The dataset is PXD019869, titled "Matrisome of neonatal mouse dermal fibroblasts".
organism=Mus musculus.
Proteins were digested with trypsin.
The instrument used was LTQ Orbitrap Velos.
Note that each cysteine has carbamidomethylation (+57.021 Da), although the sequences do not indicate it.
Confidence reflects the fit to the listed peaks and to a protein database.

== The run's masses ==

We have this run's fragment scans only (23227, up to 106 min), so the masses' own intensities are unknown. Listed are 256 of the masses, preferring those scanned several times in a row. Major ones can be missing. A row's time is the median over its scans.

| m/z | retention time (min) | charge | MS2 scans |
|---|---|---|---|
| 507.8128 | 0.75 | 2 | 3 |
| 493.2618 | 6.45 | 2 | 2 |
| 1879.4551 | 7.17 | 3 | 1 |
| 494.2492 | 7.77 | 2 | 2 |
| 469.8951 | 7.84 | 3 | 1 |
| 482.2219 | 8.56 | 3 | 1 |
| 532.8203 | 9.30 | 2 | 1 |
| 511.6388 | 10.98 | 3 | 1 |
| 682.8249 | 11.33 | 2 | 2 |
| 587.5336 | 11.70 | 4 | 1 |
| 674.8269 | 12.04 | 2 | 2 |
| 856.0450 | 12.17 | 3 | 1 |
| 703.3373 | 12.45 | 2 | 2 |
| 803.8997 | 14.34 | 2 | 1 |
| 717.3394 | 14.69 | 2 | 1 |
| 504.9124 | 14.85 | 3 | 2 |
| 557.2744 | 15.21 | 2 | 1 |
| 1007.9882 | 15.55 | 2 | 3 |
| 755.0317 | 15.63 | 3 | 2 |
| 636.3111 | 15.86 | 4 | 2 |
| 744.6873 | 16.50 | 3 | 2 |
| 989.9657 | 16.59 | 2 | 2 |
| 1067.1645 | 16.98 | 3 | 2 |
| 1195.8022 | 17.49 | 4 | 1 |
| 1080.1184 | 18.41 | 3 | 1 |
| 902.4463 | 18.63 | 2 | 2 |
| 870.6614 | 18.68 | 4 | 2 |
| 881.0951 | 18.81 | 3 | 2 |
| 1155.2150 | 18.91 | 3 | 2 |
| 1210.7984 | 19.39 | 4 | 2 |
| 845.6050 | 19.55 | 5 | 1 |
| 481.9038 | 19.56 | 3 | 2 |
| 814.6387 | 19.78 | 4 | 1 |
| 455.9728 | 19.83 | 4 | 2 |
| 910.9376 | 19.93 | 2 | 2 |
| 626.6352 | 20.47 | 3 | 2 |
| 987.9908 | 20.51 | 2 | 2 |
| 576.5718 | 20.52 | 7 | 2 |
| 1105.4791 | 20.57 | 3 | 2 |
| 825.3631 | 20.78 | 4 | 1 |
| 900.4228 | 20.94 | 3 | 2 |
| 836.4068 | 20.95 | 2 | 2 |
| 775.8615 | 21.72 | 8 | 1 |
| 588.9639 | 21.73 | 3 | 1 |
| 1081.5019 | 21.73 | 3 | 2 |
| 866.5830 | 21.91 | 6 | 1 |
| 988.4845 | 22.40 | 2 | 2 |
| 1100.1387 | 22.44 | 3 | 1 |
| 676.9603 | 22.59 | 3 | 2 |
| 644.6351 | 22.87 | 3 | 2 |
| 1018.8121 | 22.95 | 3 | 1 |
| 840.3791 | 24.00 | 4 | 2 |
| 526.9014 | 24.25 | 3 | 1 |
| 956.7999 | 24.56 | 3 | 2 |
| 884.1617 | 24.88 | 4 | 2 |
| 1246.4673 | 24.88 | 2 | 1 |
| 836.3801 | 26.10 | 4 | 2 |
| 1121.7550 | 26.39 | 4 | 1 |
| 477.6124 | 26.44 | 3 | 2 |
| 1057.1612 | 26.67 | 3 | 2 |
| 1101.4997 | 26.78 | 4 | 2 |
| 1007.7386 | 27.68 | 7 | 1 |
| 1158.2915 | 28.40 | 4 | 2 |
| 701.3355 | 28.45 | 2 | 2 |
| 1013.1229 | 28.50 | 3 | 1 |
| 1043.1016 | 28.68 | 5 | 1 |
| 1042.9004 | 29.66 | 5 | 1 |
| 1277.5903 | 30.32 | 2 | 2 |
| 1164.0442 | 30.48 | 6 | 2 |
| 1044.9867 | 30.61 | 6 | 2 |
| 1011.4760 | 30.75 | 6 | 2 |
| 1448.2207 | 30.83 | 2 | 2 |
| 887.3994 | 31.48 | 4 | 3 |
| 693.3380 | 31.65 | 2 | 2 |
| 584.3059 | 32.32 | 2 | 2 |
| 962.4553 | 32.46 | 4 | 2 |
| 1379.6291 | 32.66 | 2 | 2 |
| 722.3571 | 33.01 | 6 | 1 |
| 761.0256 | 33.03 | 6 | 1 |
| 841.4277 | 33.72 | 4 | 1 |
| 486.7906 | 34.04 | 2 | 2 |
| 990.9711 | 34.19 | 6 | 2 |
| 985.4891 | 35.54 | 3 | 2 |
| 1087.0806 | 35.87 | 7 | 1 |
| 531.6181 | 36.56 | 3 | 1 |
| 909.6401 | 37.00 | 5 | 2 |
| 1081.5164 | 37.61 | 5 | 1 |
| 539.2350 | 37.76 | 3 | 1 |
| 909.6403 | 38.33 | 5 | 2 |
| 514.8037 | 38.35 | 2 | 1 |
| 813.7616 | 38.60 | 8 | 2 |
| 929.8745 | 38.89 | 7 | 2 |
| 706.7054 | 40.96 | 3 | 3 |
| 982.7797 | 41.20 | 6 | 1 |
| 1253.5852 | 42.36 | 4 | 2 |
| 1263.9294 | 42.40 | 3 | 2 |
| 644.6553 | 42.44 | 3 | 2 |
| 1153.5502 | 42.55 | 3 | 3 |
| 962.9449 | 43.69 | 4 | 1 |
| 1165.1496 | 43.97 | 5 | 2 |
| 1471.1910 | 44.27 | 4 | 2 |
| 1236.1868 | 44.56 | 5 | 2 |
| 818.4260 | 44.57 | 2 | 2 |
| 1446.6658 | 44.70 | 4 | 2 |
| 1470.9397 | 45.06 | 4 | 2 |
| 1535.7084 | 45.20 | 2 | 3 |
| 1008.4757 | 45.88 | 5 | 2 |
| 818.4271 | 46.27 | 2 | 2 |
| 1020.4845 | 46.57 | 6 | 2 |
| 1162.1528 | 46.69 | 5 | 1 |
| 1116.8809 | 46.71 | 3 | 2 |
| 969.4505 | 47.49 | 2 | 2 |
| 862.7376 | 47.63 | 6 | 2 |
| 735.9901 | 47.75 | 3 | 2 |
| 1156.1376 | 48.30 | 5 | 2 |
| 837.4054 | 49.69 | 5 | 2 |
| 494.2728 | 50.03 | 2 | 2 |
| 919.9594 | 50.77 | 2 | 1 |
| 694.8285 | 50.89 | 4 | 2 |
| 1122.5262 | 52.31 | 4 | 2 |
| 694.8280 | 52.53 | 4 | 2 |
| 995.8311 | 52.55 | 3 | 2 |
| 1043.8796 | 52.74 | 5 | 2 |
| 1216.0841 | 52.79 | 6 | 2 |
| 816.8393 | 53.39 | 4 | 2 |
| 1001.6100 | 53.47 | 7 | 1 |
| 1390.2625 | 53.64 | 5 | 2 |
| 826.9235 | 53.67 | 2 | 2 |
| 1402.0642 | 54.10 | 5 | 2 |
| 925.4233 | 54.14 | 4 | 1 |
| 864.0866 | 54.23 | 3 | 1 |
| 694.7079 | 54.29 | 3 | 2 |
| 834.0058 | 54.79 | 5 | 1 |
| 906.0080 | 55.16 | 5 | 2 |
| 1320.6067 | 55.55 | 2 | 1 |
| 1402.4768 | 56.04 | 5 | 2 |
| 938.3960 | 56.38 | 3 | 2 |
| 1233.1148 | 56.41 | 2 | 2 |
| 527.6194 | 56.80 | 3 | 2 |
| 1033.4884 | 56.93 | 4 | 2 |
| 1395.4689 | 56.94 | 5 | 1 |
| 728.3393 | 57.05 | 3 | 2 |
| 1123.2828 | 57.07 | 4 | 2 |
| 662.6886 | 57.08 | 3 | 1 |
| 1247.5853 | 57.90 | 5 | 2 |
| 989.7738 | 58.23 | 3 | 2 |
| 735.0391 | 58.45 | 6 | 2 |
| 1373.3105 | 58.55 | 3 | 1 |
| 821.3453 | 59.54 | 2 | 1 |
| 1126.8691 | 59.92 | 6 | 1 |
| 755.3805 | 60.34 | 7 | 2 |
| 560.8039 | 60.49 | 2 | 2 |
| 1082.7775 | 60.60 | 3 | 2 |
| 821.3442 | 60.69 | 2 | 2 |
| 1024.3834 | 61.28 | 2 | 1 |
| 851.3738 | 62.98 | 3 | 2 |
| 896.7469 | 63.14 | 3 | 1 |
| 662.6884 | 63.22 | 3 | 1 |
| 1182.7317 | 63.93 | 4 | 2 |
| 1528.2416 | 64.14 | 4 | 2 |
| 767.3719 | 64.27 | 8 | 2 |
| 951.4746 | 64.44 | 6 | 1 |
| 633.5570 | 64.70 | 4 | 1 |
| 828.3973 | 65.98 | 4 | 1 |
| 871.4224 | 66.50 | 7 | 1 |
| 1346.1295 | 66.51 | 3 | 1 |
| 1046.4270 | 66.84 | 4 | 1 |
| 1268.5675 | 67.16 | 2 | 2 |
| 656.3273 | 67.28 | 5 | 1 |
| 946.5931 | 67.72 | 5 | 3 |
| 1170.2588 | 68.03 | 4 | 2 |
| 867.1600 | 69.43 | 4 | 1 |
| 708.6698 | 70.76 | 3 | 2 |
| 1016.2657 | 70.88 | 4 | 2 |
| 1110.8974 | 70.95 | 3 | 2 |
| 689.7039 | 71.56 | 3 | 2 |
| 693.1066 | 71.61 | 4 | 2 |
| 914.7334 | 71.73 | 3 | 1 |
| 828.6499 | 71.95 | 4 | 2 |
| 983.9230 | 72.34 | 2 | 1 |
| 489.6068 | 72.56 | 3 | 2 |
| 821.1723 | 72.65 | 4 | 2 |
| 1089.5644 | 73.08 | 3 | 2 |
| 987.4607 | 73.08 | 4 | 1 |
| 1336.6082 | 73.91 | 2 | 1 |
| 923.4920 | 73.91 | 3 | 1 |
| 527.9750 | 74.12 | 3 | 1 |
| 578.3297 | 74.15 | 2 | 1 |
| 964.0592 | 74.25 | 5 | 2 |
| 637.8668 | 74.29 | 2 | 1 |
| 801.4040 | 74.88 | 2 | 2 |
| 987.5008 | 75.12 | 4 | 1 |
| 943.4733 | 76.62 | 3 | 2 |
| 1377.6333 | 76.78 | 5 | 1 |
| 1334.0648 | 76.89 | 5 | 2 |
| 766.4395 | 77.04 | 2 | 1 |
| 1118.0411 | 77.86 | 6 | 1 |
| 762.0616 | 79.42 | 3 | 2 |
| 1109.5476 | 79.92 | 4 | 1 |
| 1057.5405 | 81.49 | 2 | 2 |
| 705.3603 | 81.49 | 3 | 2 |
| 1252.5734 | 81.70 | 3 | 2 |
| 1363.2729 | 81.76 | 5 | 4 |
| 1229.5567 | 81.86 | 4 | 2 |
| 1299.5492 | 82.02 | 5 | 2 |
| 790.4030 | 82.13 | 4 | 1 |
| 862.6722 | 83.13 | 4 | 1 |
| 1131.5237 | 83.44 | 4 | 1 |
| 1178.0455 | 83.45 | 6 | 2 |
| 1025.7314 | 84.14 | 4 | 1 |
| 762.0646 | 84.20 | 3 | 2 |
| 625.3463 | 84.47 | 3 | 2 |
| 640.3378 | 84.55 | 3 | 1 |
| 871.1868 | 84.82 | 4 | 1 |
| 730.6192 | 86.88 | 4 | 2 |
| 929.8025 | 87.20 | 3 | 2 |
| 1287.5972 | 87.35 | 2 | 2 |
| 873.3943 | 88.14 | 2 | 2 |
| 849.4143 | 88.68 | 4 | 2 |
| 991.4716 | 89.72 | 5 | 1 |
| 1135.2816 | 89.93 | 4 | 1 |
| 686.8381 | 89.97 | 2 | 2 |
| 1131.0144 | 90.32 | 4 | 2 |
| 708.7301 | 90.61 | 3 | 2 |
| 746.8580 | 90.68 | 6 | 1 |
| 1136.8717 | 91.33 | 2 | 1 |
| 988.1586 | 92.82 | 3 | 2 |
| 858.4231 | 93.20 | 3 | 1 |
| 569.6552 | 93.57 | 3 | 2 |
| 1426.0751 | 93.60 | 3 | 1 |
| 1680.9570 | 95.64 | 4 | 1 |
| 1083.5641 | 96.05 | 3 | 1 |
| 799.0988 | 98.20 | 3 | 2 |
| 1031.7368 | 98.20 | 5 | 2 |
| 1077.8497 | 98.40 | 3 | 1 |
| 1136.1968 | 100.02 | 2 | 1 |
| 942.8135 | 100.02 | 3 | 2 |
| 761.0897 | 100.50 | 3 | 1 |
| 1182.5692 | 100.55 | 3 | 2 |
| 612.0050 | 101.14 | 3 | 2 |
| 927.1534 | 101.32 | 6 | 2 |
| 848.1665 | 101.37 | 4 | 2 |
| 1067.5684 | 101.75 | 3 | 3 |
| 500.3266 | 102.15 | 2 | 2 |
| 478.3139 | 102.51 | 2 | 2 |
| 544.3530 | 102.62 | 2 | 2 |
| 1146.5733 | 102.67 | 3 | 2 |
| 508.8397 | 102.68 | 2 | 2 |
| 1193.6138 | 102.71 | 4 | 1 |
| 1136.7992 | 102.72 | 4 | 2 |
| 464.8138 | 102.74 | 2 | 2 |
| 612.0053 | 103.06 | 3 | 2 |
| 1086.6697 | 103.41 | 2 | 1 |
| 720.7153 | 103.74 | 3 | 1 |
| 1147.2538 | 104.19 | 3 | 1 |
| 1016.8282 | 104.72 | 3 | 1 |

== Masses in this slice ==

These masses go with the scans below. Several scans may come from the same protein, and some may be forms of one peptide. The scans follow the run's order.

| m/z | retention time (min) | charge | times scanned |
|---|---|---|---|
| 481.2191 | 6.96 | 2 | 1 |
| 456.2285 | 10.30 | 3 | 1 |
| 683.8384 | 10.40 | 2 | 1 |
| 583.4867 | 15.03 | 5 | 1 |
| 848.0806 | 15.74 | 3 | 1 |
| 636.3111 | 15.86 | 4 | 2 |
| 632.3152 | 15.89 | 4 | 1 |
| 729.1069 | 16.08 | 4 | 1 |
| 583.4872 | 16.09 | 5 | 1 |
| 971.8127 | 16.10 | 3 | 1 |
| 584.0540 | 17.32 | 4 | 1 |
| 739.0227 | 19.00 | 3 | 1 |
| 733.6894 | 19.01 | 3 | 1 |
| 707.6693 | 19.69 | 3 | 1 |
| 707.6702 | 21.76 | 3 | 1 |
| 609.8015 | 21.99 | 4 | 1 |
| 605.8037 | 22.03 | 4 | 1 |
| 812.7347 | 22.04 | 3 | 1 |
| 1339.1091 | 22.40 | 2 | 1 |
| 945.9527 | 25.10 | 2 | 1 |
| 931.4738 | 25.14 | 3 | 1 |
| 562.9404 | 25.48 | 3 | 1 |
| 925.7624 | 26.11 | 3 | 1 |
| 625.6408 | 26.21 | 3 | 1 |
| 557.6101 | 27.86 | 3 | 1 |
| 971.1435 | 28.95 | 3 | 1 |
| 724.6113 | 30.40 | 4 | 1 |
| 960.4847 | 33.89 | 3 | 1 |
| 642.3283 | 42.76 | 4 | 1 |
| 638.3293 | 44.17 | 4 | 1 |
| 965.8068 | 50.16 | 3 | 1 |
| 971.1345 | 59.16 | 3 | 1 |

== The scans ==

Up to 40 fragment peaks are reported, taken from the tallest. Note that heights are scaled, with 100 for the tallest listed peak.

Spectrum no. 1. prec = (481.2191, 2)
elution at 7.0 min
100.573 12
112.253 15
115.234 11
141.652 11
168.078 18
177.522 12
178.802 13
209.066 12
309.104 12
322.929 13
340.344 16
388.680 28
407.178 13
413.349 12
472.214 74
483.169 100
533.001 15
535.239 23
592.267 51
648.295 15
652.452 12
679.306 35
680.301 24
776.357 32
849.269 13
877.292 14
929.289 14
Peptide call: QGPSGSSGER
Probability correct: 0.90
From: Collagen alpha-1(I) chain (Col1a1, P11087)
Annotated peaks: 168.08 [b(2)-18], 388.68 [y(8)^2], 472.21 [precursor-18^2], 535.24 [y(5)], 592.27 [y(6)], 679.31 [y(7)], 776.36 [y(8)]

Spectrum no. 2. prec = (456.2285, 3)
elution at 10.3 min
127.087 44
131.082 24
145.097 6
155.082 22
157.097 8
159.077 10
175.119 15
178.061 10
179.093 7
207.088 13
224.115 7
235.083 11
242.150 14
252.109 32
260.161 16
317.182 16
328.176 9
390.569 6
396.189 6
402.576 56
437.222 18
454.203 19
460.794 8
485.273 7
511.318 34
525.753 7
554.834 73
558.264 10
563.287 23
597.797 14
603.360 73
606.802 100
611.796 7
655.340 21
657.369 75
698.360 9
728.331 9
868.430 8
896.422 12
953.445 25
Peptide call: GPSGERGAP(ox)GPAGP(ox)K
Probability correct: 0.40
From: Collagen alpha-1(I) chain (Col1a1, P11087), if the peptide is right
Annotated peaks: 127.09 [a(2)], 155.08 [b(2)], 242.15 [y(2)-18], 260.16 [y(2)], 317.18 [y(3)], 328.18 [y(7)^2], 396.19 [int(P(ox)GPAG)], 437.22 [y(14)^3], 485.27 [y(5)], 525.75 [b(12)^2], 563.29 [y(12)^2], 597.80 [y(13)-18^2], 606.80 [y(13)^2], 655.34 [y(7)]

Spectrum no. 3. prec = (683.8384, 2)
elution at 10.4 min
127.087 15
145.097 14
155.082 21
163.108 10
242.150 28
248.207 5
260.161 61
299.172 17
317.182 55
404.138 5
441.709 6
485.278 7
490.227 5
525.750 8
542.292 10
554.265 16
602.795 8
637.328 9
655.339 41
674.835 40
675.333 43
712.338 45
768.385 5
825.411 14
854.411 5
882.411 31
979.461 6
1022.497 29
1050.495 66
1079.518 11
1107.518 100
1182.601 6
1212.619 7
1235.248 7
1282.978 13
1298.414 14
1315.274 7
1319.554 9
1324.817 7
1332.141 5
Peptide call: not identified

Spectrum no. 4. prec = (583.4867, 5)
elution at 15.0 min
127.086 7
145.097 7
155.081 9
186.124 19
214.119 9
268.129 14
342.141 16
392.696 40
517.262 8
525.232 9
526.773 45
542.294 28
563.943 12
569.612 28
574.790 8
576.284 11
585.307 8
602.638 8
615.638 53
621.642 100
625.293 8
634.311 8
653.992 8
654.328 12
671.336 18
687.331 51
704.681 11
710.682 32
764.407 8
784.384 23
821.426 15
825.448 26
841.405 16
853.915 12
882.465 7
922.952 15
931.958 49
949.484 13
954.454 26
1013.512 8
Peptide call: EGGKGPRGETGPAGRP(ox)GEVGPP(ox)GPP(ox)GP(ox)AGEK
Probability correct: 0.30
From: Collagen alpha-1(I) chain (Col1a1, P11087), if the peptide is right
Annotated peaks: 127.09 [int(GP-28)], 155.08 [int(GP)], 186.12 [int(GK)], 268.13 [int(GPP(ox))], 392.70 [y(8)^2], 517.26 [y(5)], 569.61 [b(18)^3], 602.64 [b(19)^3], 621.64 [b(20)^3], 653.99 [b(21)^3], 654.33 [b(21)^3 isotope], 687.33 [y(7)], 710.68 [b(23)^3], 784.38 [y(8)], 841.41 [y(9)], 853.92 [b(18)^2], 922.95 [b(20)-18^2], 931.96 [b(20)^2], 954.45 [y(10)]

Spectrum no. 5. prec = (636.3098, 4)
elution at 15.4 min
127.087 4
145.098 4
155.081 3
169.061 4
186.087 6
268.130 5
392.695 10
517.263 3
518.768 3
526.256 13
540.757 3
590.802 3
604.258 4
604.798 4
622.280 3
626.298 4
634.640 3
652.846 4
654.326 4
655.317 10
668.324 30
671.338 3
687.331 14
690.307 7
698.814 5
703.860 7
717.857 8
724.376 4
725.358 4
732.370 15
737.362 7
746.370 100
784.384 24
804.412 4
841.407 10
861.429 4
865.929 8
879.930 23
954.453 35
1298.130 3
Peptide call: GPRGETGPAGRP(ox)GEVGPP(ox)GPP(ox)GP(ox)AGEK
Probability correct: 0.40
From: Collagen alpha-1(I) chain (Col1a1, P11087), if the peptide is right
Annotated peaks: 127.09 [a(2)], 155.08 [b(2)], 268.13 [int(GPP(ox))], 392.70 [y(8)^2], 517.26 [y(5)], 518.77 [b(11)^2], 526.26 [y(11)^2], 655.32 [b(7)], 668.32 [b(14)^2], 687.33 [y(7)], 717.86 [b(15)^2], 737.36 [b(24)^3], 746.37 [b(16)^2], 784.38 [y(8)], 841.41 [y(9)], 879.93 [b(19)^2], 954.45 [y(10)]

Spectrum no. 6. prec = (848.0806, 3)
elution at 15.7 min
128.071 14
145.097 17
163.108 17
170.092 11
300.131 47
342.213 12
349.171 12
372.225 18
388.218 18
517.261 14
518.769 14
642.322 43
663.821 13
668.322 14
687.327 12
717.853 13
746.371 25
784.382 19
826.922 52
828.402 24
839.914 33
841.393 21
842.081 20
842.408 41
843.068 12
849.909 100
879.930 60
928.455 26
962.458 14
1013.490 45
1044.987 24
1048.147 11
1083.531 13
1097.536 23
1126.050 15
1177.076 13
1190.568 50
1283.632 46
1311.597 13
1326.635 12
Peptide call: not identified

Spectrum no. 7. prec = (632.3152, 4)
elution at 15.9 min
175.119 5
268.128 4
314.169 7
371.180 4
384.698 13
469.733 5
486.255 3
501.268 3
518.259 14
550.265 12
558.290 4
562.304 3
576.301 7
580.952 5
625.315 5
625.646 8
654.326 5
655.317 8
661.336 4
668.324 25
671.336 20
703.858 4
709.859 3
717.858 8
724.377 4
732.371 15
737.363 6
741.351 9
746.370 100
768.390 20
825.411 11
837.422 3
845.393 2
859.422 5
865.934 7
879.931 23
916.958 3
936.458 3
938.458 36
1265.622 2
Peptide call: GPRGETGPAGRP(ox)GEVGPP(ox)GPP(ox)GPAGEK
Probability correct: 0.35
From: Collagen alpha-1(I) chain (Col1a1, P11087), if the peptide is right
Annotated peaks: 268.13 [int(GPP(ox))], 384.70 [y(8)^2], 469.73 [y(10)^2], 501.27 [y(5)], 518.26 [y(11)^2], 558.29 [y(6)], 655.32 [b(7)], 668.32 [b(14)^2], 671.34 [y(7)], 717.86 [b(15)^2], 737.36 [b(16)-18^2], 746.37 [b(16)^2], 768.39 [y(8)], 825.41 [y(9)], 879.93 [b(19)^2], 938.46 [y(10)]

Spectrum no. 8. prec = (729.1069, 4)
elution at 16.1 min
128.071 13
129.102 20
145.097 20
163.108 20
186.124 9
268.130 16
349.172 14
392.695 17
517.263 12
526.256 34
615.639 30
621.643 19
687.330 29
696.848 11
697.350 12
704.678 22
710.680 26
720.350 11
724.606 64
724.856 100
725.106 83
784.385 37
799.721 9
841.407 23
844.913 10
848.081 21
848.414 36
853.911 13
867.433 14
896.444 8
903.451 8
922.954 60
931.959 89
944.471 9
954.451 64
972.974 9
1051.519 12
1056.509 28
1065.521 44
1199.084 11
Peptide call: no confident match

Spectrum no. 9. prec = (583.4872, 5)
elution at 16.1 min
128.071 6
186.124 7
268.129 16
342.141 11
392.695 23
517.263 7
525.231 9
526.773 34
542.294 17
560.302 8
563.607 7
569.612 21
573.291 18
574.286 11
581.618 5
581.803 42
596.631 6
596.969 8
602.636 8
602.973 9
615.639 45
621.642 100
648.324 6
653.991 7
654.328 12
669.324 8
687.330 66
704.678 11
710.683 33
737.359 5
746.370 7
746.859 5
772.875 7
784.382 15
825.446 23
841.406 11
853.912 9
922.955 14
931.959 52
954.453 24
Peptide call: EGGKGPRGETGPAGRP(ox)GEVGPP(ox)GPP(ox)GP(ox)AGEK
Probability correct: 0.35
From: Collagen alpha-1(I) chain (Col1a1, P11087), if the peptide is right
Annotated peaks: 186.12 [int(GK)], 268.13 [int(GPP(ox))], 392.70 [y(8)^2], 517.26 [y(5)], 569.61 [b(18)^3], 574.29 [y(6)], 602.64 [b(19)^3], 602.97 [b(19)^3 isotope], 621.64 [b(20)^3], 653.99 [b(21)^3], 654.33 [b(21)^3 isotope], 669.32 [y(7)-18], 687.33 [y(7)], 710.68 [b(23)^3], 784.38 [y(8)], 841.41 [y(9)], 853.91 [b(18)^2], 922.96 [b(20)-18^2], 931.96 [b(20)^2], 954.45 [y(10)]

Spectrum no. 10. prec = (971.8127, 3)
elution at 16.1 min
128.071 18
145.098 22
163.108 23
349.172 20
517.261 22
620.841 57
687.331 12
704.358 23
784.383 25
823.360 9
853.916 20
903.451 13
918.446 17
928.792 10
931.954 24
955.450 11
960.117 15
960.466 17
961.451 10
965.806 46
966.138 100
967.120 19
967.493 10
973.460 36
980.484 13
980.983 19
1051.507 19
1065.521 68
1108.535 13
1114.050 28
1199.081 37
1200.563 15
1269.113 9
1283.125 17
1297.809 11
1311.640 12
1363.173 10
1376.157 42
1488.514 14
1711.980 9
Peptide call: unidentified

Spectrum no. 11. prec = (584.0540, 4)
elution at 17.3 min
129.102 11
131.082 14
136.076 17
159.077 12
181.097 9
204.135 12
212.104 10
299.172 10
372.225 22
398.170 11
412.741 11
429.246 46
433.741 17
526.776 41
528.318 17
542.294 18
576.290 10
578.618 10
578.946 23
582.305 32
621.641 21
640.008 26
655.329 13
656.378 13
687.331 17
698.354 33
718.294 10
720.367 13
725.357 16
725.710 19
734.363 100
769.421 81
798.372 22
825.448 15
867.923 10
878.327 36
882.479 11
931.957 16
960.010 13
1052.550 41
Peptide call: GTAGEP(ox)GKAGERGLP(ox)GPP(ox)GAVGPAGK
Probability correct: 0.35
From: Collagen alpha-1(I) chain (Col1a1, P11087), if the peptide is right
Annotated peaks: 129.10 [y(1)-18], 131.08 [a(2)], 159.08 [b(2)], 204.14 [y(2)], 212.10 [b(3)-18], 299.17 [int(P(ox)GK)], 372.23 [y(4)], 398.17 [b(5)-18], 429.25 [y(5)], 433.74 [y(10)^2], 526.78 [y(23)^4], 528.32 [y(6)], 578.95 [b(19)^3], 640.01 [y(21)^3], 656.38 [y(8)], 725.36 [b(16)-18^2], 725.71 [y(24)^3], 734.36 [b(16)^2], 769.42 [y(9)], 867.92 [b(19)^2], 1052.55 [y(23)^2]

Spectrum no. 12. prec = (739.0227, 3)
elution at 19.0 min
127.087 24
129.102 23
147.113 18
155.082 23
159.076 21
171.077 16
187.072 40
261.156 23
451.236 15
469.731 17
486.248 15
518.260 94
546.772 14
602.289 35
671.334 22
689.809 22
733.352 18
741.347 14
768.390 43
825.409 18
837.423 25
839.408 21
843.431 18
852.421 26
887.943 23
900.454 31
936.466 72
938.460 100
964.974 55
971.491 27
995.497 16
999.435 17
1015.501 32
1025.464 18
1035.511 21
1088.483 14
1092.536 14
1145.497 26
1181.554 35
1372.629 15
Peptide call: GGP(ox)GSRGFP(ox)GADGVAGP(ox)KGPSGER
Probability correct: 0.30
From: Collagen alpha-1(I) chain (Col1a1, P11087), if the peptide is right
Annotated peaks: 486.25 [y(10)^2], 602.29 [y(6)], 733.35 [precursor-17^3], 843.43 [y(8)], 900.45 [y(9)], 971.49 [y(10)], 1088.48 [b(12)], 1145.50 [b(13)], 1372.63 [b(16)]

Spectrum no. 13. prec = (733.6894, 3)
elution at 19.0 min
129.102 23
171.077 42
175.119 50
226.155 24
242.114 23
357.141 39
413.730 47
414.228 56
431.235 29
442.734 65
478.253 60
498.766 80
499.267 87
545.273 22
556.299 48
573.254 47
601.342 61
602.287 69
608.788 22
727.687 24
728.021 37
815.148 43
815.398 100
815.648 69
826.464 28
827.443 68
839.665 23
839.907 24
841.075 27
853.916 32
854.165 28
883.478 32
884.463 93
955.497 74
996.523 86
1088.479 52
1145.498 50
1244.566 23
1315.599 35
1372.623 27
Peptide call: GGP(ox)GSRGFP(ox)GADGVAGPKGPSGER
Probability correct: 0.35
From: Collagen alpha-1(I) chain (Col1a1, P11087), if the peptide is right
Annotated peaks: 171.08 [int(GP(ox))], 175.12 [y(1)], 226.16 [int(PK)], 242.11 [int(P(ox)GA)], 357.14 [int(P(ox)GAD)], 414.23 [y(8)^2], 442.73 [y(9)^2], 478.25 [y(10)^2], 545.27 [y(5)], 556.30 [y(12)^2], 573.25 [b(13)^2], 602.29 [y(6)], 727.69 [precursor-18^3], 728.02 [precursor-17^3], 827.44 [y(8)], 884.46 [y(9)], 955.50 [y(10)], 1088.48 [b(12)], 1145.50 [b(13)], 1244.57 [b(14)], 1315.60 [b(15)], 1372.62 [b(16)]

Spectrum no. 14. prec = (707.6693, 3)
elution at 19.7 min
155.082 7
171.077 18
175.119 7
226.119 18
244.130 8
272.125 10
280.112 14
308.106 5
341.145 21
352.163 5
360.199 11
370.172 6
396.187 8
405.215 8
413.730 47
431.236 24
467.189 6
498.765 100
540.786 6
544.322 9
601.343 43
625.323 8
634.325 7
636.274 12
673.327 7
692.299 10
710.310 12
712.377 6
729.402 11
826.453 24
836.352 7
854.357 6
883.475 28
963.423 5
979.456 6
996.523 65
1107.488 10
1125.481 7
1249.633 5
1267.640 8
Peptide call: GSPGADGPAGSP(ox)GTP(ox)GPQGIAGQR
Probability correct: 0.70
From: Collagen alpha-1(I) chain (Col1a1, P11087), if the peptide is right
Annotated peaks: 155.08 [int(PG)], 171.08 [int(P(ox)G)], 175.12 [y(1)], 226.12 [int(PQ)], 272.13 [int(P(ox)GT)], 341.15 [int(PGAD)], 352.16 [b(5)-18], 360.20 [y(3)], 370.17 [b(5)], 396.19 [int(P(ox)GPQ)], 405.22 [y(8)-17^2], 413.73 [y(8)^2], 431.24 [y(4)], 467.19 [b(6)-18], 498.77 [y(10)^2], 544.32 [y(5)], 601.34 [y(6)], 625.32 [y(13)-18^2], 634.33 [y(13)^2], 692.30 [b(9)-18], 710.31 [b(9)], 712.38 [y(7)-17], 729.40 [y(7)], 826.45 [y(8)], 836.35 [b(11)-18], 854.36 [b(11)], 883.48 [y(9)], 996.52 [y(10)], 1125.48 [b(14)], 1249.63 [y(13)-18], 1267.64 [y(13)]

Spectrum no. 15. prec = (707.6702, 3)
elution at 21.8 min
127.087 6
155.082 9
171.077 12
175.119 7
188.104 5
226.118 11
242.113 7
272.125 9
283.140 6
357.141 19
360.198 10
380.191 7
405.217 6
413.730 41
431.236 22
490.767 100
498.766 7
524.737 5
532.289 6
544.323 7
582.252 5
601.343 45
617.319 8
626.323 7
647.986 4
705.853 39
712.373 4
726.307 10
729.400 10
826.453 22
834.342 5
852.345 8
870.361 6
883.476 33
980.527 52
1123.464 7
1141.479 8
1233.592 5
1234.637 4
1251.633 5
Peptide call: GSP(ox)GADGPAGSP(ox)GTPGPQGIAGQR
Probability correct: 0.65
Close rivals: GSPGADGP(ox)AGSP(ox)GTPGPQGIAGQR - 0.10
Positional isomers that this scan does not fully resolve.
From: Collagen alpha-1(I) chain (Col1a1, P11087), if the peptide is right
Annotated peaks (top candidate): 127.09 [int(GP-28)], 155.08 [int(GP)], 171.08 [int(P(ox)G)], 175.12 [y(1)], 226.12 [int(PQ)], 242.11 [int(P(ox)GA)], 272.13 [int(P(ox)GT)], 283.14 [int(GPQ)], 357.14 [int(P(ox)GAD)], 360.20 [y(3)], 380.19 [int(PGPQ)], 405.22 [y(8)-17^2], 413.73 [y(8)^2], 431.24 [y(4)], 490.77 [y(10)^2], 532.29 [y(11)-18^2], 544.32 [y(5)], 601.34 [y(6)], 617.32 [y(13)-18^2], 626.32 [y(13)^2], 712.37 [y(7)-17], 726.31 [b(9)], 729.40 [y(7)], 826.45 [y(8)], 852.35 [b(11)-18], 870.36 [b(11)], 883.48 [y(9)], 980.53 [y(10)], 1123.46 [b(14)-18], 1141.48 [b(14)], 1251.63 [y(13)]

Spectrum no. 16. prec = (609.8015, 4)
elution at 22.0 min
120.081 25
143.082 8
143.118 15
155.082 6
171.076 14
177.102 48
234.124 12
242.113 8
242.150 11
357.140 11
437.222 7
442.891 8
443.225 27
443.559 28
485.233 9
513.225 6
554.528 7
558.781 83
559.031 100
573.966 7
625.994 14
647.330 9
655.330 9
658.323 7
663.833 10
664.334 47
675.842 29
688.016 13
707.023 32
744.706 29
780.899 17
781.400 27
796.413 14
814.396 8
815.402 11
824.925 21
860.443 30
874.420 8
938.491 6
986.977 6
Peptide call: GFP(ox)GADGVAGP(ox)KGPSGERGAP(ox)GPAGPK
Probability correct: 0.20
Close rivals: GFP(ox)GADGVAGP(ox)KGPSGERGAPGPAGP(ox)K - 0.10
Positional isomers that this scan does not fully resolve.
From: Collagen alpha-1(I) chain (Col1a1, P11087), if the peptide is right
Annotated peaks (top candidate): 120.08 [immonium F], 143.08 [int(P(ox)G-28)], 155.08 [int(GP)], 171.08 [int(P(ox)G)], 177.10 [a(2)], 242.11 [int(P(ox)GA)], 242.15 [int(P(ox)K)], 357.14 [int(P(ox)GAD)], 558.78 [y(25)^4], 559.03 [y(25)^4 isotope], 573.97 [y(19)^3], 625.99 [y(21)^3], 647.33 [y(14)^2], 664.33 [y(22)^3], 675.84 [y(15)^2], 688.02 [y(23)^3], 707.02 [y(24)^3], 744.71 [y(25)^3], 796.41 [y(17)^2], 824.93 [y(18)^2], 860.44 [y(19)^2], 938.49 [y(21)^2]

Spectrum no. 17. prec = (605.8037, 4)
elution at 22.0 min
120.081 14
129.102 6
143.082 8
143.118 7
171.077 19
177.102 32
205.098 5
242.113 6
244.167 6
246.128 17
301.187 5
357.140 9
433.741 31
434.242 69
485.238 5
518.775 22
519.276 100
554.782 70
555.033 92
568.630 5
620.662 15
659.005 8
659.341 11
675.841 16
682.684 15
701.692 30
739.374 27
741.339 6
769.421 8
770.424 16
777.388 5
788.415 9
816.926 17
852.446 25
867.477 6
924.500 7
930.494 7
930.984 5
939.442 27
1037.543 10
Peptide call: GFP(ox)GADGVAGPKGPSGERGAP(ox)GPAGPK
Probability correct: 0.30
From: Collagen alpha-1(I) chain (Col1a1, P11087), if the peptide is right
Annotated peaks: 120.08 [immonium F], 129.10 [y(1)-18], 177.10 [a(2)], 205.10 [b(2)], 242.11 [int(P(ox)GA)], 244.17 [y(2)], 301.19 [y(3)], 357.14 [int(P(ox)GAD)], 554.78 [y(25)^4], 555.03 [y(25)^4 isotope], 568.63 [y(19)^3], 620.66 [y(21)^3], 659.01 [y(22)^3], 659.34 [y(22)^3 isotope], 675.84 [y(15)^2], 682.68 [y(23)^3], 701.69 [y(24)^3], 739.37 [y(25)^3], 788.42 [y(17)^2], 816.93 [y(18)^2], 852.45 [y(19)^2], 930.49 [y(21)^2], 939.44 [b(21)-17^2]

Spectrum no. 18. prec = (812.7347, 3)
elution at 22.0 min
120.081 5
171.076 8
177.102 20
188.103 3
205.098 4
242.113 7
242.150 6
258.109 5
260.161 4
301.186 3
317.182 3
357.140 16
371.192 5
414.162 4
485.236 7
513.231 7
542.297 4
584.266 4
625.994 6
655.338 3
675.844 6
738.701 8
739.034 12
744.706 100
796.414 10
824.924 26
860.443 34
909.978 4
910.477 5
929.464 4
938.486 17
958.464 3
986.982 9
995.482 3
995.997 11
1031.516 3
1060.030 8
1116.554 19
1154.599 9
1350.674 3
Peptide call: GFP(ox)GADGVAGPKGPSGERGAP(ox)GPAGP(ox)K
Probability correct: 0.25
Close rivals: GFP(ox)GADGVAGP(ox)KGPSGERGAPGPAGP(ox)K - 0.15
Positional isomers that this scan does not fully resolve.
From: Collagen alpha-1(I) chain (Col1a1, P11087), if the peptide is right
Annotated peaks (top candidate): 120.08 [immonium F], 171.08 [int(P(ox)G)], 177.10 [a(2)], 205.10 [b(2)], 242.11 [int(P(ox)GA)], 242.15 [y(2)-18], 260.16 [y(2)], 317.18 [y(3)], 357.14 [int(P(ox)GAD)], 371.19 [y(4)-17], 414.16 [int(P(ox)GADG)], 513.23 [int(P(ox)GADGV)], 542.30 [y(6)], 655.34 [y(7)], 744.71 [y(25)^3], 796.41 [y(17)^2], 824.92 [y(18)^2], 860.44 [y(19)^2], 909.98 [y(20)^2], 910.48 [y(20)^2 isotope], 938.49 [y(21)^2], 996.00 [y(22)^2], 1031.52 [y(23)^2], 1060.03 [y(24)^2], 1116.55 [y(25)^2]

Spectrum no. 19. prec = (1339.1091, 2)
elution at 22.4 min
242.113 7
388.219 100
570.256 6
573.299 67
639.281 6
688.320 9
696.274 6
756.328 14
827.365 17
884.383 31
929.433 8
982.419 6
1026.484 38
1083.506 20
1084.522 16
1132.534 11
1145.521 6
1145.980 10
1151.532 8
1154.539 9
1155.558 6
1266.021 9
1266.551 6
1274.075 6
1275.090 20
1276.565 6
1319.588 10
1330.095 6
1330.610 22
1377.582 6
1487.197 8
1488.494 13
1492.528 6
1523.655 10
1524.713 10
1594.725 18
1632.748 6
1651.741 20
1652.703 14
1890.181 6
Peptide call: GAP(ox)GDRGEAGPP(ox)GPAGFAGPP(ox)GADGQP(ox)GAK
Probability correct: 0.60
Close rivals: GAP(ox)GDRGEAGPPGP(ox)AGFAGPP(ox)GADGQP(ox)GAK - 0.05
Positional isomers that this scan does not fully resolve.
From: Collagen alpha-1(I) chain (Col1a1, P11087), if the peptide is right
Annotated peaks (top candidate): 242.11 [b(3)], 388.22 [y(4)], 570.26 [b(6)], 573.30 [y(6)], 688.32 [y(7)], 756.33 [b(8)], 827.37 [b(9)], 884.38 [b(10)], 929.43 [y(10)], 1026.48 [y(11)], 1083.51 [y(12)], 1132.53 [y(25)^2], 1145.52 [b(26)^2], 1154.54 [y(13)], 1275.09 [y(28)^2], 1319.59 [b(15)], 1330.10 [precursor-18^2], 1330.61 [precursor-17^2], 1594.73 [b(18)], 1651.74 [b(19)]

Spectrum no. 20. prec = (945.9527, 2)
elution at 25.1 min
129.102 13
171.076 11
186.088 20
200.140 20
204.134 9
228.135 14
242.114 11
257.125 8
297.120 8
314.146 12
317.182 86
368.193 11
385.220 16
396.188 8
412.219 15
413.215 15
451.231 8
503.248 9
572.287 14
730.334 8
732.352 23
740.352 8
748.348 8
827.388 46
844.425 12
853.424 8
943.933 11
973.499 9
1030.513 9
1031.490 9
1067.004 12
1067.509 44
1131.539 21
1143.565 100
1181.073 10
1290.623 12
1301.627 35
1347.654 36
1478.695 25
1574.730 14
Peptide call: GQAGVMGFP(ox)GP(ox)KGTAGEP(ox)GK
Probability correct: 0.75
From: Collagen alpha-1(I) chain (Col1a1, P11087), if the peptide is right
Annotated peaks: 129.10 [y(1)-18], 171.08 [int(P(ox)G)], 186.09 [b(2)], 204.13 [y(2)], 228.14 [int(AGV)], 257.13 [b(3)], 297.12 [b(4)-17], 314.15 [b(4)], 317.18 [y(3)], 385.22 [a(5)], 396.19 [b(5)-17], 412.22 [int(P(ox)GP(ox)K)], 413.22 [b(5)], 503.25 [y(5)], 572.29 [y(12)^2], 730.33 [b(8)-18], 732.35 [y(8)], 748.35 [b(8)], 973.50 [y(10)], 1030.51 [y(11)], 1143.57 [y(12)], 1290.62 [y(13)], 1347.65 [y(14)], 1478.70 [y(15)], 1574.73 [b(17)]

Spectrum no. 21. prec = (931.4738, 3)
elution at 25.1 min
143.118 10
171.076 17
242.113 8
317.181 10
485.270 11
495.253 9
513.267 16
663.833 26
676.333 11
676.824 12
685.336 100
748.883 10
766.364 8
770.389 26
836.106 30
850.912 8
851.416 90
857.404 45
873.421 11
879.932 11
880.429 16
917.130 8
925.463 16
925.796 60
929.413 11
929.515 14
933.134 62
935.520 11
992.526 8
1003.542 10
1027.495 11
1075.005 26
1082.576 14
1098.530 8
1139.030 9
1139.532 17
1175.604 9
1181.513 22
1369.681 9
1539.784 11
Peptide call: NGDRGETGPAGPAGPIGPAGARGPAGPQGPR
Probability correct: 0.60
From: Collagen alpha-1(I) chain (Col1a1, P11087), if the peptide is right
Annotated peaks: 836.11 [y(28)^3], 925.46 [precursor-18^3], 925.80 [precursor-17^3], 992.53 [y(10)], 1003.54 [y(23)^2], 1082.58 [y(25)^2], 1175.60 [y(27)^2]

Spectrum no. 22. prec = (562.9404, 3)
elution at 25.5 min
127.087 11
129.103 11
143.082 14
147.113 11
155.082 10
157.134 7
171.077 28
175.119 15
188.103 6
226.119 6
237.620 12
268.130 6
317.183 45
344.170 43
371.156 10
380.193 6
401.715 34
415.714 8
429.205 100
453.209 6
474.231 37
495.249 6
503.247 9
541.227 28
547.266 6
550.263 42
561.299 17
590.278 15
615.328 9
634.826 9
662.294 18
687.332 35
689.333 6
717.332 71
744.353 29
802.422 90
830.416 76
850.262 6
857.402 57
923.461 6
Peptide call: GERGFP(ox)GLP(ox)GPSGEP(ox)GK
Probability correct: 0.70
From: Collagen alpha-1(I) chain (Col1a1, P11087) (or a close relative), if the peptide is right
Annotated peaks: 127.09 [int(GP-28)], 129.10 [y(1)-18], 143.08 [int(P(ox)G-28)], 147.11 [y(1)], 155.08 [int(GP)], 171.08 [int(P(ox)G)], 268.13 [int(P(ox)GP)], 317.18 [y(3)], 344.17 [y(7)^2], 371.16 [int(PSGE)], 415.71 [b(8)^2], 429.21 [y(9)^2], 503.25 [y(5)], 541.23 [int(P(ox)GPSGE)], 547.27 [b(5)], 590.28 [y(6)], 687.33 [y(7)], 689.33 [a(7)], 717.33 [b(7)], 744.35 [y(8)], 802.42 [a(8)], 830.42 [b(8)], 857.40 [y(9)]

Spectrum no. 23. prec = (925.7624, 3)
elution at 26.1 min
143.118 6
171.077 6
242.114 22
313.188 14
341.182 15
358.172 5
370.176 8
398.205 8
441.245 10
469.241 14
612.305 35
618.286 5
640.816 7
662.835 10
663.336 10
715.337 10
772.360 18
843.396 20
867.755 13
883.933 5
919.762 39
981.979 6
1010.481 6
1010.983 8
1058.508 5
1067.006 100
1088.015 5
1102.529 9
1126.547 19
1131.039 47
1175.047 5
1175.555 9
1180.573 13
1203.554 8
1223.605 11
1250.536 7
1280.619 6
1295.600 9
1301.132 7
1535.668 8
Peptide call: QGPSGSSGERGPP(ox)GPMGPP(ox)GLAGPP(ox)GESGR
Probability correct: 0.35
From: Collagen alpha-1(I) chain (Col1a1, P11087), if the peptide is right
Annotated peaks: 242.11 [int(GPS)], 358.17 [y(7)^2], 370.18 [b(4)], 612.31 [y(13)^2], 618.29 [y(6)], 640.82 [y(14)^2], 715.34 [y(7)], 772.36 [y(8)], 843.40 [y(9)], 919.76 [precursor-18^3], 1088.02 [y(23)^2], 1126.55 [y(12)], 1175.05 [y(25)^2], 1175.56 [y(25)^2 isotope], 1203.55 [y(26)^2], 1223.61 [y(13)], 1250.54 [b(14)-17], 1280.62 [y(14)], 1295.60 [y(28)^2], 1535.67 [b(17)-17]

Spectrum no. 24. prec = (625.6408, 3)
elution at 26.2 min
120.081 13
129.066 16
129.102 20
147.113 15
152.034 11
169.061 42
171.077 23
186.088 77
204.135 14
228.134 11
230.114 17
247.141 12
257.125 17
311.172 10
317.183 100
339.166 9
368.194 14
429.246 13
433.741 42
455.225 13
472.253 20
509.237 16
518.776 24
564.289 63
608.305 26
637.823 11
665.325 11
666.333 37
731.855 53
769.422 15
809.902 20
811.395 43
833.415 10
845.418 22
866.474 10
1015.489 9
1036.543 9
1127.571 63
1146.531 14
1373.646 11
Peptide call: GQAGVMGFP(ox)GPKGTAGEP(ox)GK
Probability correct: 0.35
From: Collagen alpha-1(I) chain (Col1a1, P11087), if the peptide is right
Annotated peaks: 120.08 [immonium F], 129.07 [int(AG)], 129.10 [y(1)-18], 147.11 [y(1)], 169.06 [b(2)-17], 171.08 [int(P(ox)G)], 186.09 [b(2)], 204.14 [y(2)], 228.13 [int(AGV)], 230.11 [int(GTA)], 257.13 [b(3)], 317.18 [y(3)], 564.29 [y(12)^2], 637.82 [y(13)^2], 666.33 [y(14)^2], 731.86 [y(15)^2], 809.90 [y(17)^2], 845.42 [y(18)^2], 1127.57 [y(12)]

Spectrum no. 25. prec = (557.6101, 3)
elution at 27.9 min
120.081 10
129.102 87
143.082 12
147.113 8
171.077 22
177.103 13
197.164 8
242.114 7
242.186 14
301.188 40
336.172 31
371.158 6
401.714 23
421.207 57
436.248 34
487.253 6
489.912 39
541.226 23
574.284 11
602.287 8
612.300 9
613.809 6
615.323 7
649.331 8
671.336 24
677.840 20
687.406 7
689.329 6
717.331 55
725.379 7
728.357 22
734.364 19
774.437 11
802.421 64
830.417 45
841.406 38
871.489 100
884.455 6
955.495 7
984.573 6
Peptide call: GERGFP(ox)GLP(ox)GPSGEPGK
Probability correct: 0.65
From: Collagen alpha-1(I) chain (Col1a1, P11087) (or a close relative), if the peptide is right
Annotated peaks: 120.08 [immonium F], 129.10 [y(1)-18], 143.08 [int(P(ox)G-28)], 147.11 [y(1)], 171.08 [int(P(ox)G)], 242.11 [int(GPS)], 301.19 [y(3)], 336.17 [y(7)^2], 371.16 [int(PSGE)], 421.21 [y(9)^2], 487.25 [y(5)], 541.23 [int(P(ox)GPSGE)], 574.28 [y(6)], 612.30 [b(13)-18^2], 671.34 [y(7)], 717.33 [b(7)], 728.36 [y(8)], 734.36 [y(15)-17^2], 802.42 [a(8)], 830.42 [b(8)], 841.41 [y(9)]

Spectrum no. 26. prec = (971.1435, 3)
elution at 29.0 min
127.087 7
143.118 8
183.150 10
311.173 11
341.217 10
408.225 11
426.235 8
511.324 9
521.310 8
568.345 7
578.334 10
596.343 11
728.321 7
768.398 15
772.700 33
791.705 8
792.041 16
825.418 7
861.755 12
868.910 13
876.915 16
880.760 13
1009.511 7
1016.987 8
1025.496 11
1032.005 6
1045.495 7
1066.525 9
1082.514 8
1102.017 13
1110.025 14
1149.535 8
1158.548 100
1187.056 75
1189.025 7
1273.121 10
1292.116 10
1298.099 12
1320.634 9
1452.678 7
Peptide call: GLTGPIGP(ox)P(ox)GPAGAP(ox)GDKGEAGPSGPP(ox)GPTGAR
Probability correct: 0.30
From: Collagen alpha-1(I) chain (Col1a1, P11087), if the peptide is right
Annotated peaks: 143.12 [a(2)], 311.17 [b(4)-18], 408.23 [b(5)-18], 426.24 [b(5)], 521.31 [b(6)-18], 568.35 [a(7)], 578.33 [b(7)-18], 596.34 [b(7)], 768.40 [y(8)], 825.42 [y(9)], 868.91 [y(19)^2], 880.76 [y(30)^3], 1009.51 [y(11)], 1016.99 [y(23)^2], 1045.50 [y(24)^2], 1066.53 [y(12)], 1102.02 [y(25)^2], 1149.54 [y(26)-18^2], 1158.55 [y(26)^2], 1187.06 [y(27)^2], 1292.12 [y(29)^2], 1320.63 [y(30)^2]

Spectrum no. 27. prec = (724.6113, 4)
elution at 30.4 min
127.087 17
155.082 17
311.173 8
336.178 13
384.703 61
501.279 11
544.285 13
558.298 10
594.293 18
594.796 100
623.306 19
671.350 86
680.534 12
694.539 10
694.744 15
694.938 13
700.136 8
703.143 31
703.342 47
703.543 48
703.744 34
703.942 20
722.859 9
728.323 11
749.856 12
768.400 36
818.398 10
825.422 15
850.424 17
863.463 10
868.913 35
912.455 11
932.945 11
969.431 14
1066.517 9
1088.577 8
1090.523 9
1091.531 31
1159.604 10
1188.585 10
Peptide call: GLTGPIGPP(ox)GPAGAP(ox)GDKGEAGPSGPP(ox)GPTGAR
Probability correct: 0.30
From: Collagen alpha-1(I) chain (Col1a1, P11087), if the peptide is right
Annotated peaks: 311.17 [b(4)-18], 336.18 [y(7)^2], 384.70 [y(8)^2], 501.28 [y(5)], 558.30 [y(6)], 671.35 [y(7)], 768.40 [y(8)], 825.42 [y(9)], 863.46 [b(10)], 868.91 [y(19)^2], 912.46 [y(10)], 932.95 [y(21)^2], 1066.52 [y(12)], 1088.58 [b(13)], 1159.60 [b(14)]

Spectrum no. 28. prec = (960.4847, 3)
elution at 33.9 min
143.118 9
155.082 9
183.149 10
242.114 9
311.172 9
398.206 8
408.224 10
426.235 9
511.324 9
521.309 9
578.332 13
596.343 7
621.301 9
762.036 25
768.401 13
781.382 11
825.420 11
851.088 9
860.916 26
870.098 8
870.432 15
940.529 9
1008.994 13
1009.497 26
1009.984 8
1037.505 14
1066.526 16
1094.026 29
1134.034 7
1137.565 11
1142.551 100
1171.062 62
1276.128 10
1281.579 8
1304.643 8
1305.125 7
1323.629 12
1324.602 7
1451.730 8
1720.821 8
Peptide call: GLTGPIGPP(ox)GPAGAPGDKGEAGPSGPP(ox)GPTGAR
Probability correct: 0.65
From: Collagen alpha-1(I) chain (Col1a1, P11087), if the peptide is right
Annotated peaks: 143.12 [a(2)], 155.08 [int(GP)], 242.11 [int(GPS)], 311.17 [b(4)-18], 398.21 [int(PGDK)], 408.22 [b(5)-18], 426.24 [b(5)], 521.31 [b(6)-18], 578.33 [b(7)-18], 596.34 [b(7)], 768.40 [y(8)], 825.42 [y(9)], 860.92 [y(19)^2], 870.10 [y(30)^3], 870.43 [y(30)^3 isotope], 1008.99 [y(23)^2], 1009.50 [y(11)], 1037.51 [y(24)^2], 1066.53 [y(12)], 1094.03 [y(25)^2], 1134.03 [y(26)-17^2], 1137.57 [y(13)], 1142.55 [y(26)^2], 1171.06 [y(27)^2], 1276.13 [y(29)^2], 1304.64 [y(30)^2], 1323.63 [y(15)], 1451.73 [y(16)], 1720.82 [y(19)]

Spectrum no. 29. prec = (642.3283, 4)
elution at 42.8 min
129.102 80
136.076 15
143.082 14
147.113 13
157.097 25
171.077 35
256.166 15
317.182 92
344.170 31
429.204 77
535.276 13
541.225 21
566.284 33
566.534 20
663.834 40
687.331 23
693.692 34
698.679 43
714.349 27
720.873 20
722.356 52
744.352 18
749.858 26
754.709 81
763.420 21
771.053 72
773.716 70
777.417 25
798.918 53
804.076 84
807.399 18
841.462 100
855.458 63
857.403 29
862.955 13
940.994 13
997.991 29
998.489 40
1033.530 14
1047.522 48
Peptide call: GVVGLP(ox)GQRGERGFP(ox)GLP(ox)GPSGEP(ox)GK
Probability correct: 0.30
From: Collagen alpha-1(I) chain (Col1a1, P11087), if the peptide is right
Annotated peaks: 129.10 [a(2)], 143.08 [int(P(ox)G-28)], 147.11 [y(1)], 157.10 [b(2)], 171.08 [int(P(ox)G)], 256.17 [b(3)], 317.18 [y(3)], 344.17 [y(7)^2], 429.20 [y(9)^2], 541.23 [int(P(ox)GPSGE)], 687.33 [y(7)], 714.35 [y(21)^3], 744.35 [y(8)], 771.05 [y(23)^3], 798.92 [b(16)^2], 804.08 [y(24)^3], 807.40 [b(25)^3], 855.46 [b(17)^2], 857.40 [y(9)]

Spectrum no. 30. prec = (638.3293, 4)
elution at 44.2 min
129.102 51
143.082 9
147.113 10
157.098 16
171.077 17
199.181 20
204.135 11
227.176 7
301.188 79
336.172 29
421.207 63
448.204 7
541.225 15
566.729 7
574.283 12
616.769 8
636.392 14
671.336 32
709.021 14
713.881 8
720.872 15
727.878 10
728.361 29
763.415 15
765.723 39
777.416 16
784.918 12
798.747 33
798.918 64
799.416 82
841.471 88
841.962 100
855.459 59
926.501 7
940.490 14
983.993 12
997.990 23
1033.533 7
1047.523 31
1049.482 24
Peptide call: GVVGLP(ox)GQRGERGFP(ox)GLP(ox)GPSGEPGK
Probability correct: 0.30
From: Collagen alpha-1(I) chain (Col1a1, P11087), if the peptide is right
Annotated peaks: 129.10 [a(2)], 143.08 [int(P(ox)G-28)], 147.11 [y(1)], 157.10 [b(2)], 171.08 [int(P(ox)G)], 204.14 [y(2)], 301.19 [y(3)], 336.17 [y(7)^2], 421.21 [y(9)^2], 541.23 [int(P(ox)GPSGE)], 574.28 [y(6)], 671.34 [y(7)], 709.02 [y(21)^3], 713.88 [b(14)^2], 728.36 [y(8)], 765.72 [y(23)^3], 798.75 [y(24)^3], 798.92 [b(16)^2], 799.42 [b(16)^2 isotope], 855.46 [b(17)^2], 940.49 [b(19)^2], 997.99 [y(20)-17^2]

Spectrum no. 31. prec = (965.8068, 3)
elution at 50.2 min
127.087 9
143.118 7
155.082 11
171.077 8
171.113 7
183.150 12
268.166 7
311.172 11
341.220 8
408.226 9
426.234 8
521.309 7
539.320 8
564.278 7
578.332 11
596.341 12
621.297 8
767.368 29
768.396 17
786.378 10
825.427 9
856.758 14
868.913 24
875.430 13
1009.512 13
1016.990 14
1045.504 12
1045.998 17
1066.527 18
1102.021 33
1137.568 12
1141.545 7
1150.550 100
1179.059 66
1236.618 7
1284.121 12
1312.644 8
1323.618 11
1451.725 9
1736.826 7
Peptide call: GLTGPIGPP(ox)GPAGAP(ox)GDKGEAGPSGPP(ox)GPTGAR
Probability correct: 0.65
From: Collagen alpha-1(I) chain (Col1a1, P11087), if the peptide is right
Annotated peaks: 127.09 [int(GP-28)], 143.12 [a(2)], 155.08 [int(GP)], 171.08 [int(P(ox)G)], 171.11 [b(2)], 268.17 [int(GPI)], 311.17 [b(4)-18], 408.23 [b(5)-18], 426.23 [b(5)], 521.31 [b(6)-18], 539.32 [b(6)], 578.33 [b(7)-18], 596.34 [b(7)], 768.40 [y(8)], 825.43 [y(9)], 868.91 [y(19)^2], 875.43 [y(30)^3], 1009.51 [y(11)], 1016.99 [y(23)^2], 1045.50 [y(24)^2], 1046.00 [y(24)^2 isotope], 1066.53 [y(12)], 1102.02 [y(25)^2], 1137.57 [y(13)], 1141.55 [y(26)-18^2], 1150.55 [y(26)^2], 1179.06 [y(27)^2], 1284.12 [y(29)^2], 1312.64 [y(30)^2], 1323.62 [y(15)], 1451.73 [y(16)], 1736.83 [y(19)]

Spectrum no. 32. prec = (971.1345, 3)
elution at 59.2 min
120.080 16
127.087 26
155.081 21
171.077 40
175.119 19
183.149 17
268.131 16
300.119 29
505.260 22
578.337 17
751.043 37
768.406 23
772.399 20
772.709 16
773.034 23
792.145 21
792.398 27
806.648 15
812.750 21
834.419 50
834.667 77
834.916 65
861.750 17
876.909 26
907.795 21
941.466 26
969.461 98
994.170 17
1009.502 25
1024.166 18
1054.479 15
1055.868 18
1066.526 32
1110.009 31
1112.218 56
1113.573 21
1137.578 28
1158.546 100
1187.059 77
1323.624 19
Peptide call: GLTGPIGPP(ox)GP(ox)AGAP(ox)GDKGEAGPSGPP(ox)GPTGAR
Probability correct: 0.25
Close rivals: GLTGPIGP(ox)P(ox)GPAGAP(ox)GDKGEAGPSGPP(ox)GPTGAR - 0.05
Positional isomers that this scan does not fully resolve.
From: Collagen alpha-1(I) chain (Col1a1, P11087), if the peptide is right
Annotated peaks (top candidate): 175.12 [y(1)], 268.13 [int(GPP(ox))], 505.26 [y(11)^2], 578.34 [b(7)-18], 768.41 [y(8)], 1009.50 [y(11)], 1066.53 [y(12)], 1110.01 [y(25)^2], 1137.58 [y(13)], 1158.55 [y(26)^2], 1187.06 [y(27)^2], 1323.62 [y(15)]

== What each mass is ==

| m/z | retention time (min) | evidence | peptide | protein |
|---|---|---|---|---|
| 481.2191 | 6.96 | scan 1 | QGPSGSSGER | Col1a1 |
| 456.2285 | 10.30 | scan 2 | GPSGERGAP(ox)GPAGP(ox)K (only a guess) | Col1a1, if the peptide is right |
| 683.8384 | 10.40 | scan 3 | unassigned | - |
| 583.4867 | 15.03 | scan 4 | EGGKGPRGETGPAGRP(ox)GEVGPP(ox)GPP(ox)GP(ox)AGEK (only a guess) | Col1a1, if the peptide is right |
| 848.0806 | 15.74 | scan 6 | unassigned | - |
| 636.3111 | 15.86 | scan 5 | GPRGETGPAGRP(ox)GEVGPP(ox)GPP(ox)GP(ox)AGEK (only a guess) | Col1a1, if the peptide is right |
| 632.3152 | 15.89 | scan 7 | GPRGETGPAGRP(ox)GEVGPP(ox)GPP(ox)GPAGEK (only a guess) | Col1a1, if the peptide is right |
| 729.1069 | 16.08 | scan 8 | unassigned | - |
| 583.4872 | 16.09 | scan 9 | EGGKGPRGETGPAGRP(ox)GEVGPP(ox)GPP(ox)GP(ox)AGEK (only a guess) | Col1a1, if the peptide is right |
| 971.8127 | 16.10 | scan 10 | unassigned | - |
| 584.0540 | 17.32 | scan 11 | GTAGEP(ox)GKAGERGLP(ox)GPP(ox)GAVGPAGK (only a guess) | Col1a1, if the peptide is right |
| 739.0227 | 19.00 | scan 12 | GGP(ox)GSRGFP(ox)GADGVAGP(ox)KGPSGER (only a guess) | Col1a1, if the peptide is right |
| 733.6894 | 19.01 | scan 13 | GGP(ox)GSRGFP(ox)GADGVAGPKGPSGER (only a guess) | Col1a1, if the peptide is right |
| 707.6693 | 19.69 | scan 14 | GSPGADGPAGSP(ox)GTP(ox)GPQGIAGQR (uncertain) | Col1a1, if the peptide is right |
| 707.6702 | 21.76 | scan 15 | GSP(ox)GADGPAGSP(ox)GTPGPQGIAGQR (uncertain) | Col1a1, if the peptide is right |
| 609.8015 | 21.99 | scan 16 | GFP(ox)GADGVAGP(ox)KGPSGERGAP(ox)GPAGPK (only a guess) | Col1a1, if the peptide is right |
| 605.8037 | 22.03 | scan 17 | GFP(ox)GADGVAGPKGPSGERGAP(ox)GPAGPK (only a guess) | Col1a1, if the peptide is right |
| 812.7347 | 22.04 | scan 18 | GFP(ox)GADGVAGPKGPSGERGAP(ox)GPAGP(ox)K (only a guess) | Col1a1, if the peptide is right |
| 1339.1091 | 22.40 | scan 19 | GAP(ox)GDRGEAGPP(ox)GPAGFAGPP(ox)GADGQP(ox)GAK (uncertain) | Col1a1, if the peptide is right |
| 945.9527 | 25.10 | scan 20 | GQAGVMGFP(ox)GP(ox)KGTAGEP(ox)GK (uncertain) | Col1a1, if the peptide is right |
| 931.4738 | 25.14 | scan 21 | NGDRGETGPAGPAGPIGPAGARGPAGPQGPR (uncertain) | Col1a1, if the peptide is right |
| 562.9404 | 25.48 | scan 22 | GERGFP(ox)GLP(ox)GPSGEP(ox)GK (uncertain) | Col1a1 (or a close relative), if the peptide is right |
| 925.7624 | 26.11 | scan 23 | QGPSGSSGERGPP(ox)GPMGPP(ox)GLAGPP(ox)GESGR (only a guess) | Col1a1, if the peptide is right |
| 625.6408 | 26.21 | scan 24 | GQAGVMGFP(ox)GPKGTAGEP(ox)GK (only a guess) | Col1a1, if the peptide is right |
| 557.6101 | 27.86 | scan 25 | GERGFP(ox)GLP(ox)GPSGEPGK (uncertain) | Col1a1 (or a close relative), if the peptide is right |
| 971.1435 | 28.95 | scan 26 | GLTGPIGP(ox)P(ox)GPAGAP(ox)GDKGEAGPSGPP(ox)GPTGAR (only a guess) | Col1a1, if the peptide is right |
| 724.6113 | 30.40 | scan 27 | GLTGPIGPP(ox)GPAGAP(ox)GDKGEAGPSGPP(ox)GPTGAR (only a guess) | Col1a1, if the peptide is right |
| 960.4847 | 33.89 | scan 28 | GLTGPIGPP(ox)GPAGAPGDKGEAGPSGPP(ox)GPTGAR (uncertain) | Col1a1, if the peptide is right |
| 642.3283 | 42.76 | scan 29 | GVVGLP(ox)GQRGERGFP(ox)GLP(ox)GPSGEP(ox)GK (only a guess) | Col1a1, if the peptide is right |
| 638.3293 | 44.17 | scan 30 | GVVGLP(ox)GQRGERGFP(ox)GLP(ox)GPSGEPGK (only a guess) | Col1a1, if the peptide is right |
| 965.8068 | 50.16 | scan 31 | GLTGPIGPP(ox)GPAGAP(ox)GDKGEAGPSGPP(ox)GPTGAR (uncertain) | Col1a1, if the peptide is right |
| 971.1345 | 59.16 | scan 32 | GLTGPIGPP(ox)GP(ox)AGAP(ox)GDKGEAGPSGPP(ox)GPTGAR (only a guess) | Col1a1, if the peptide is right |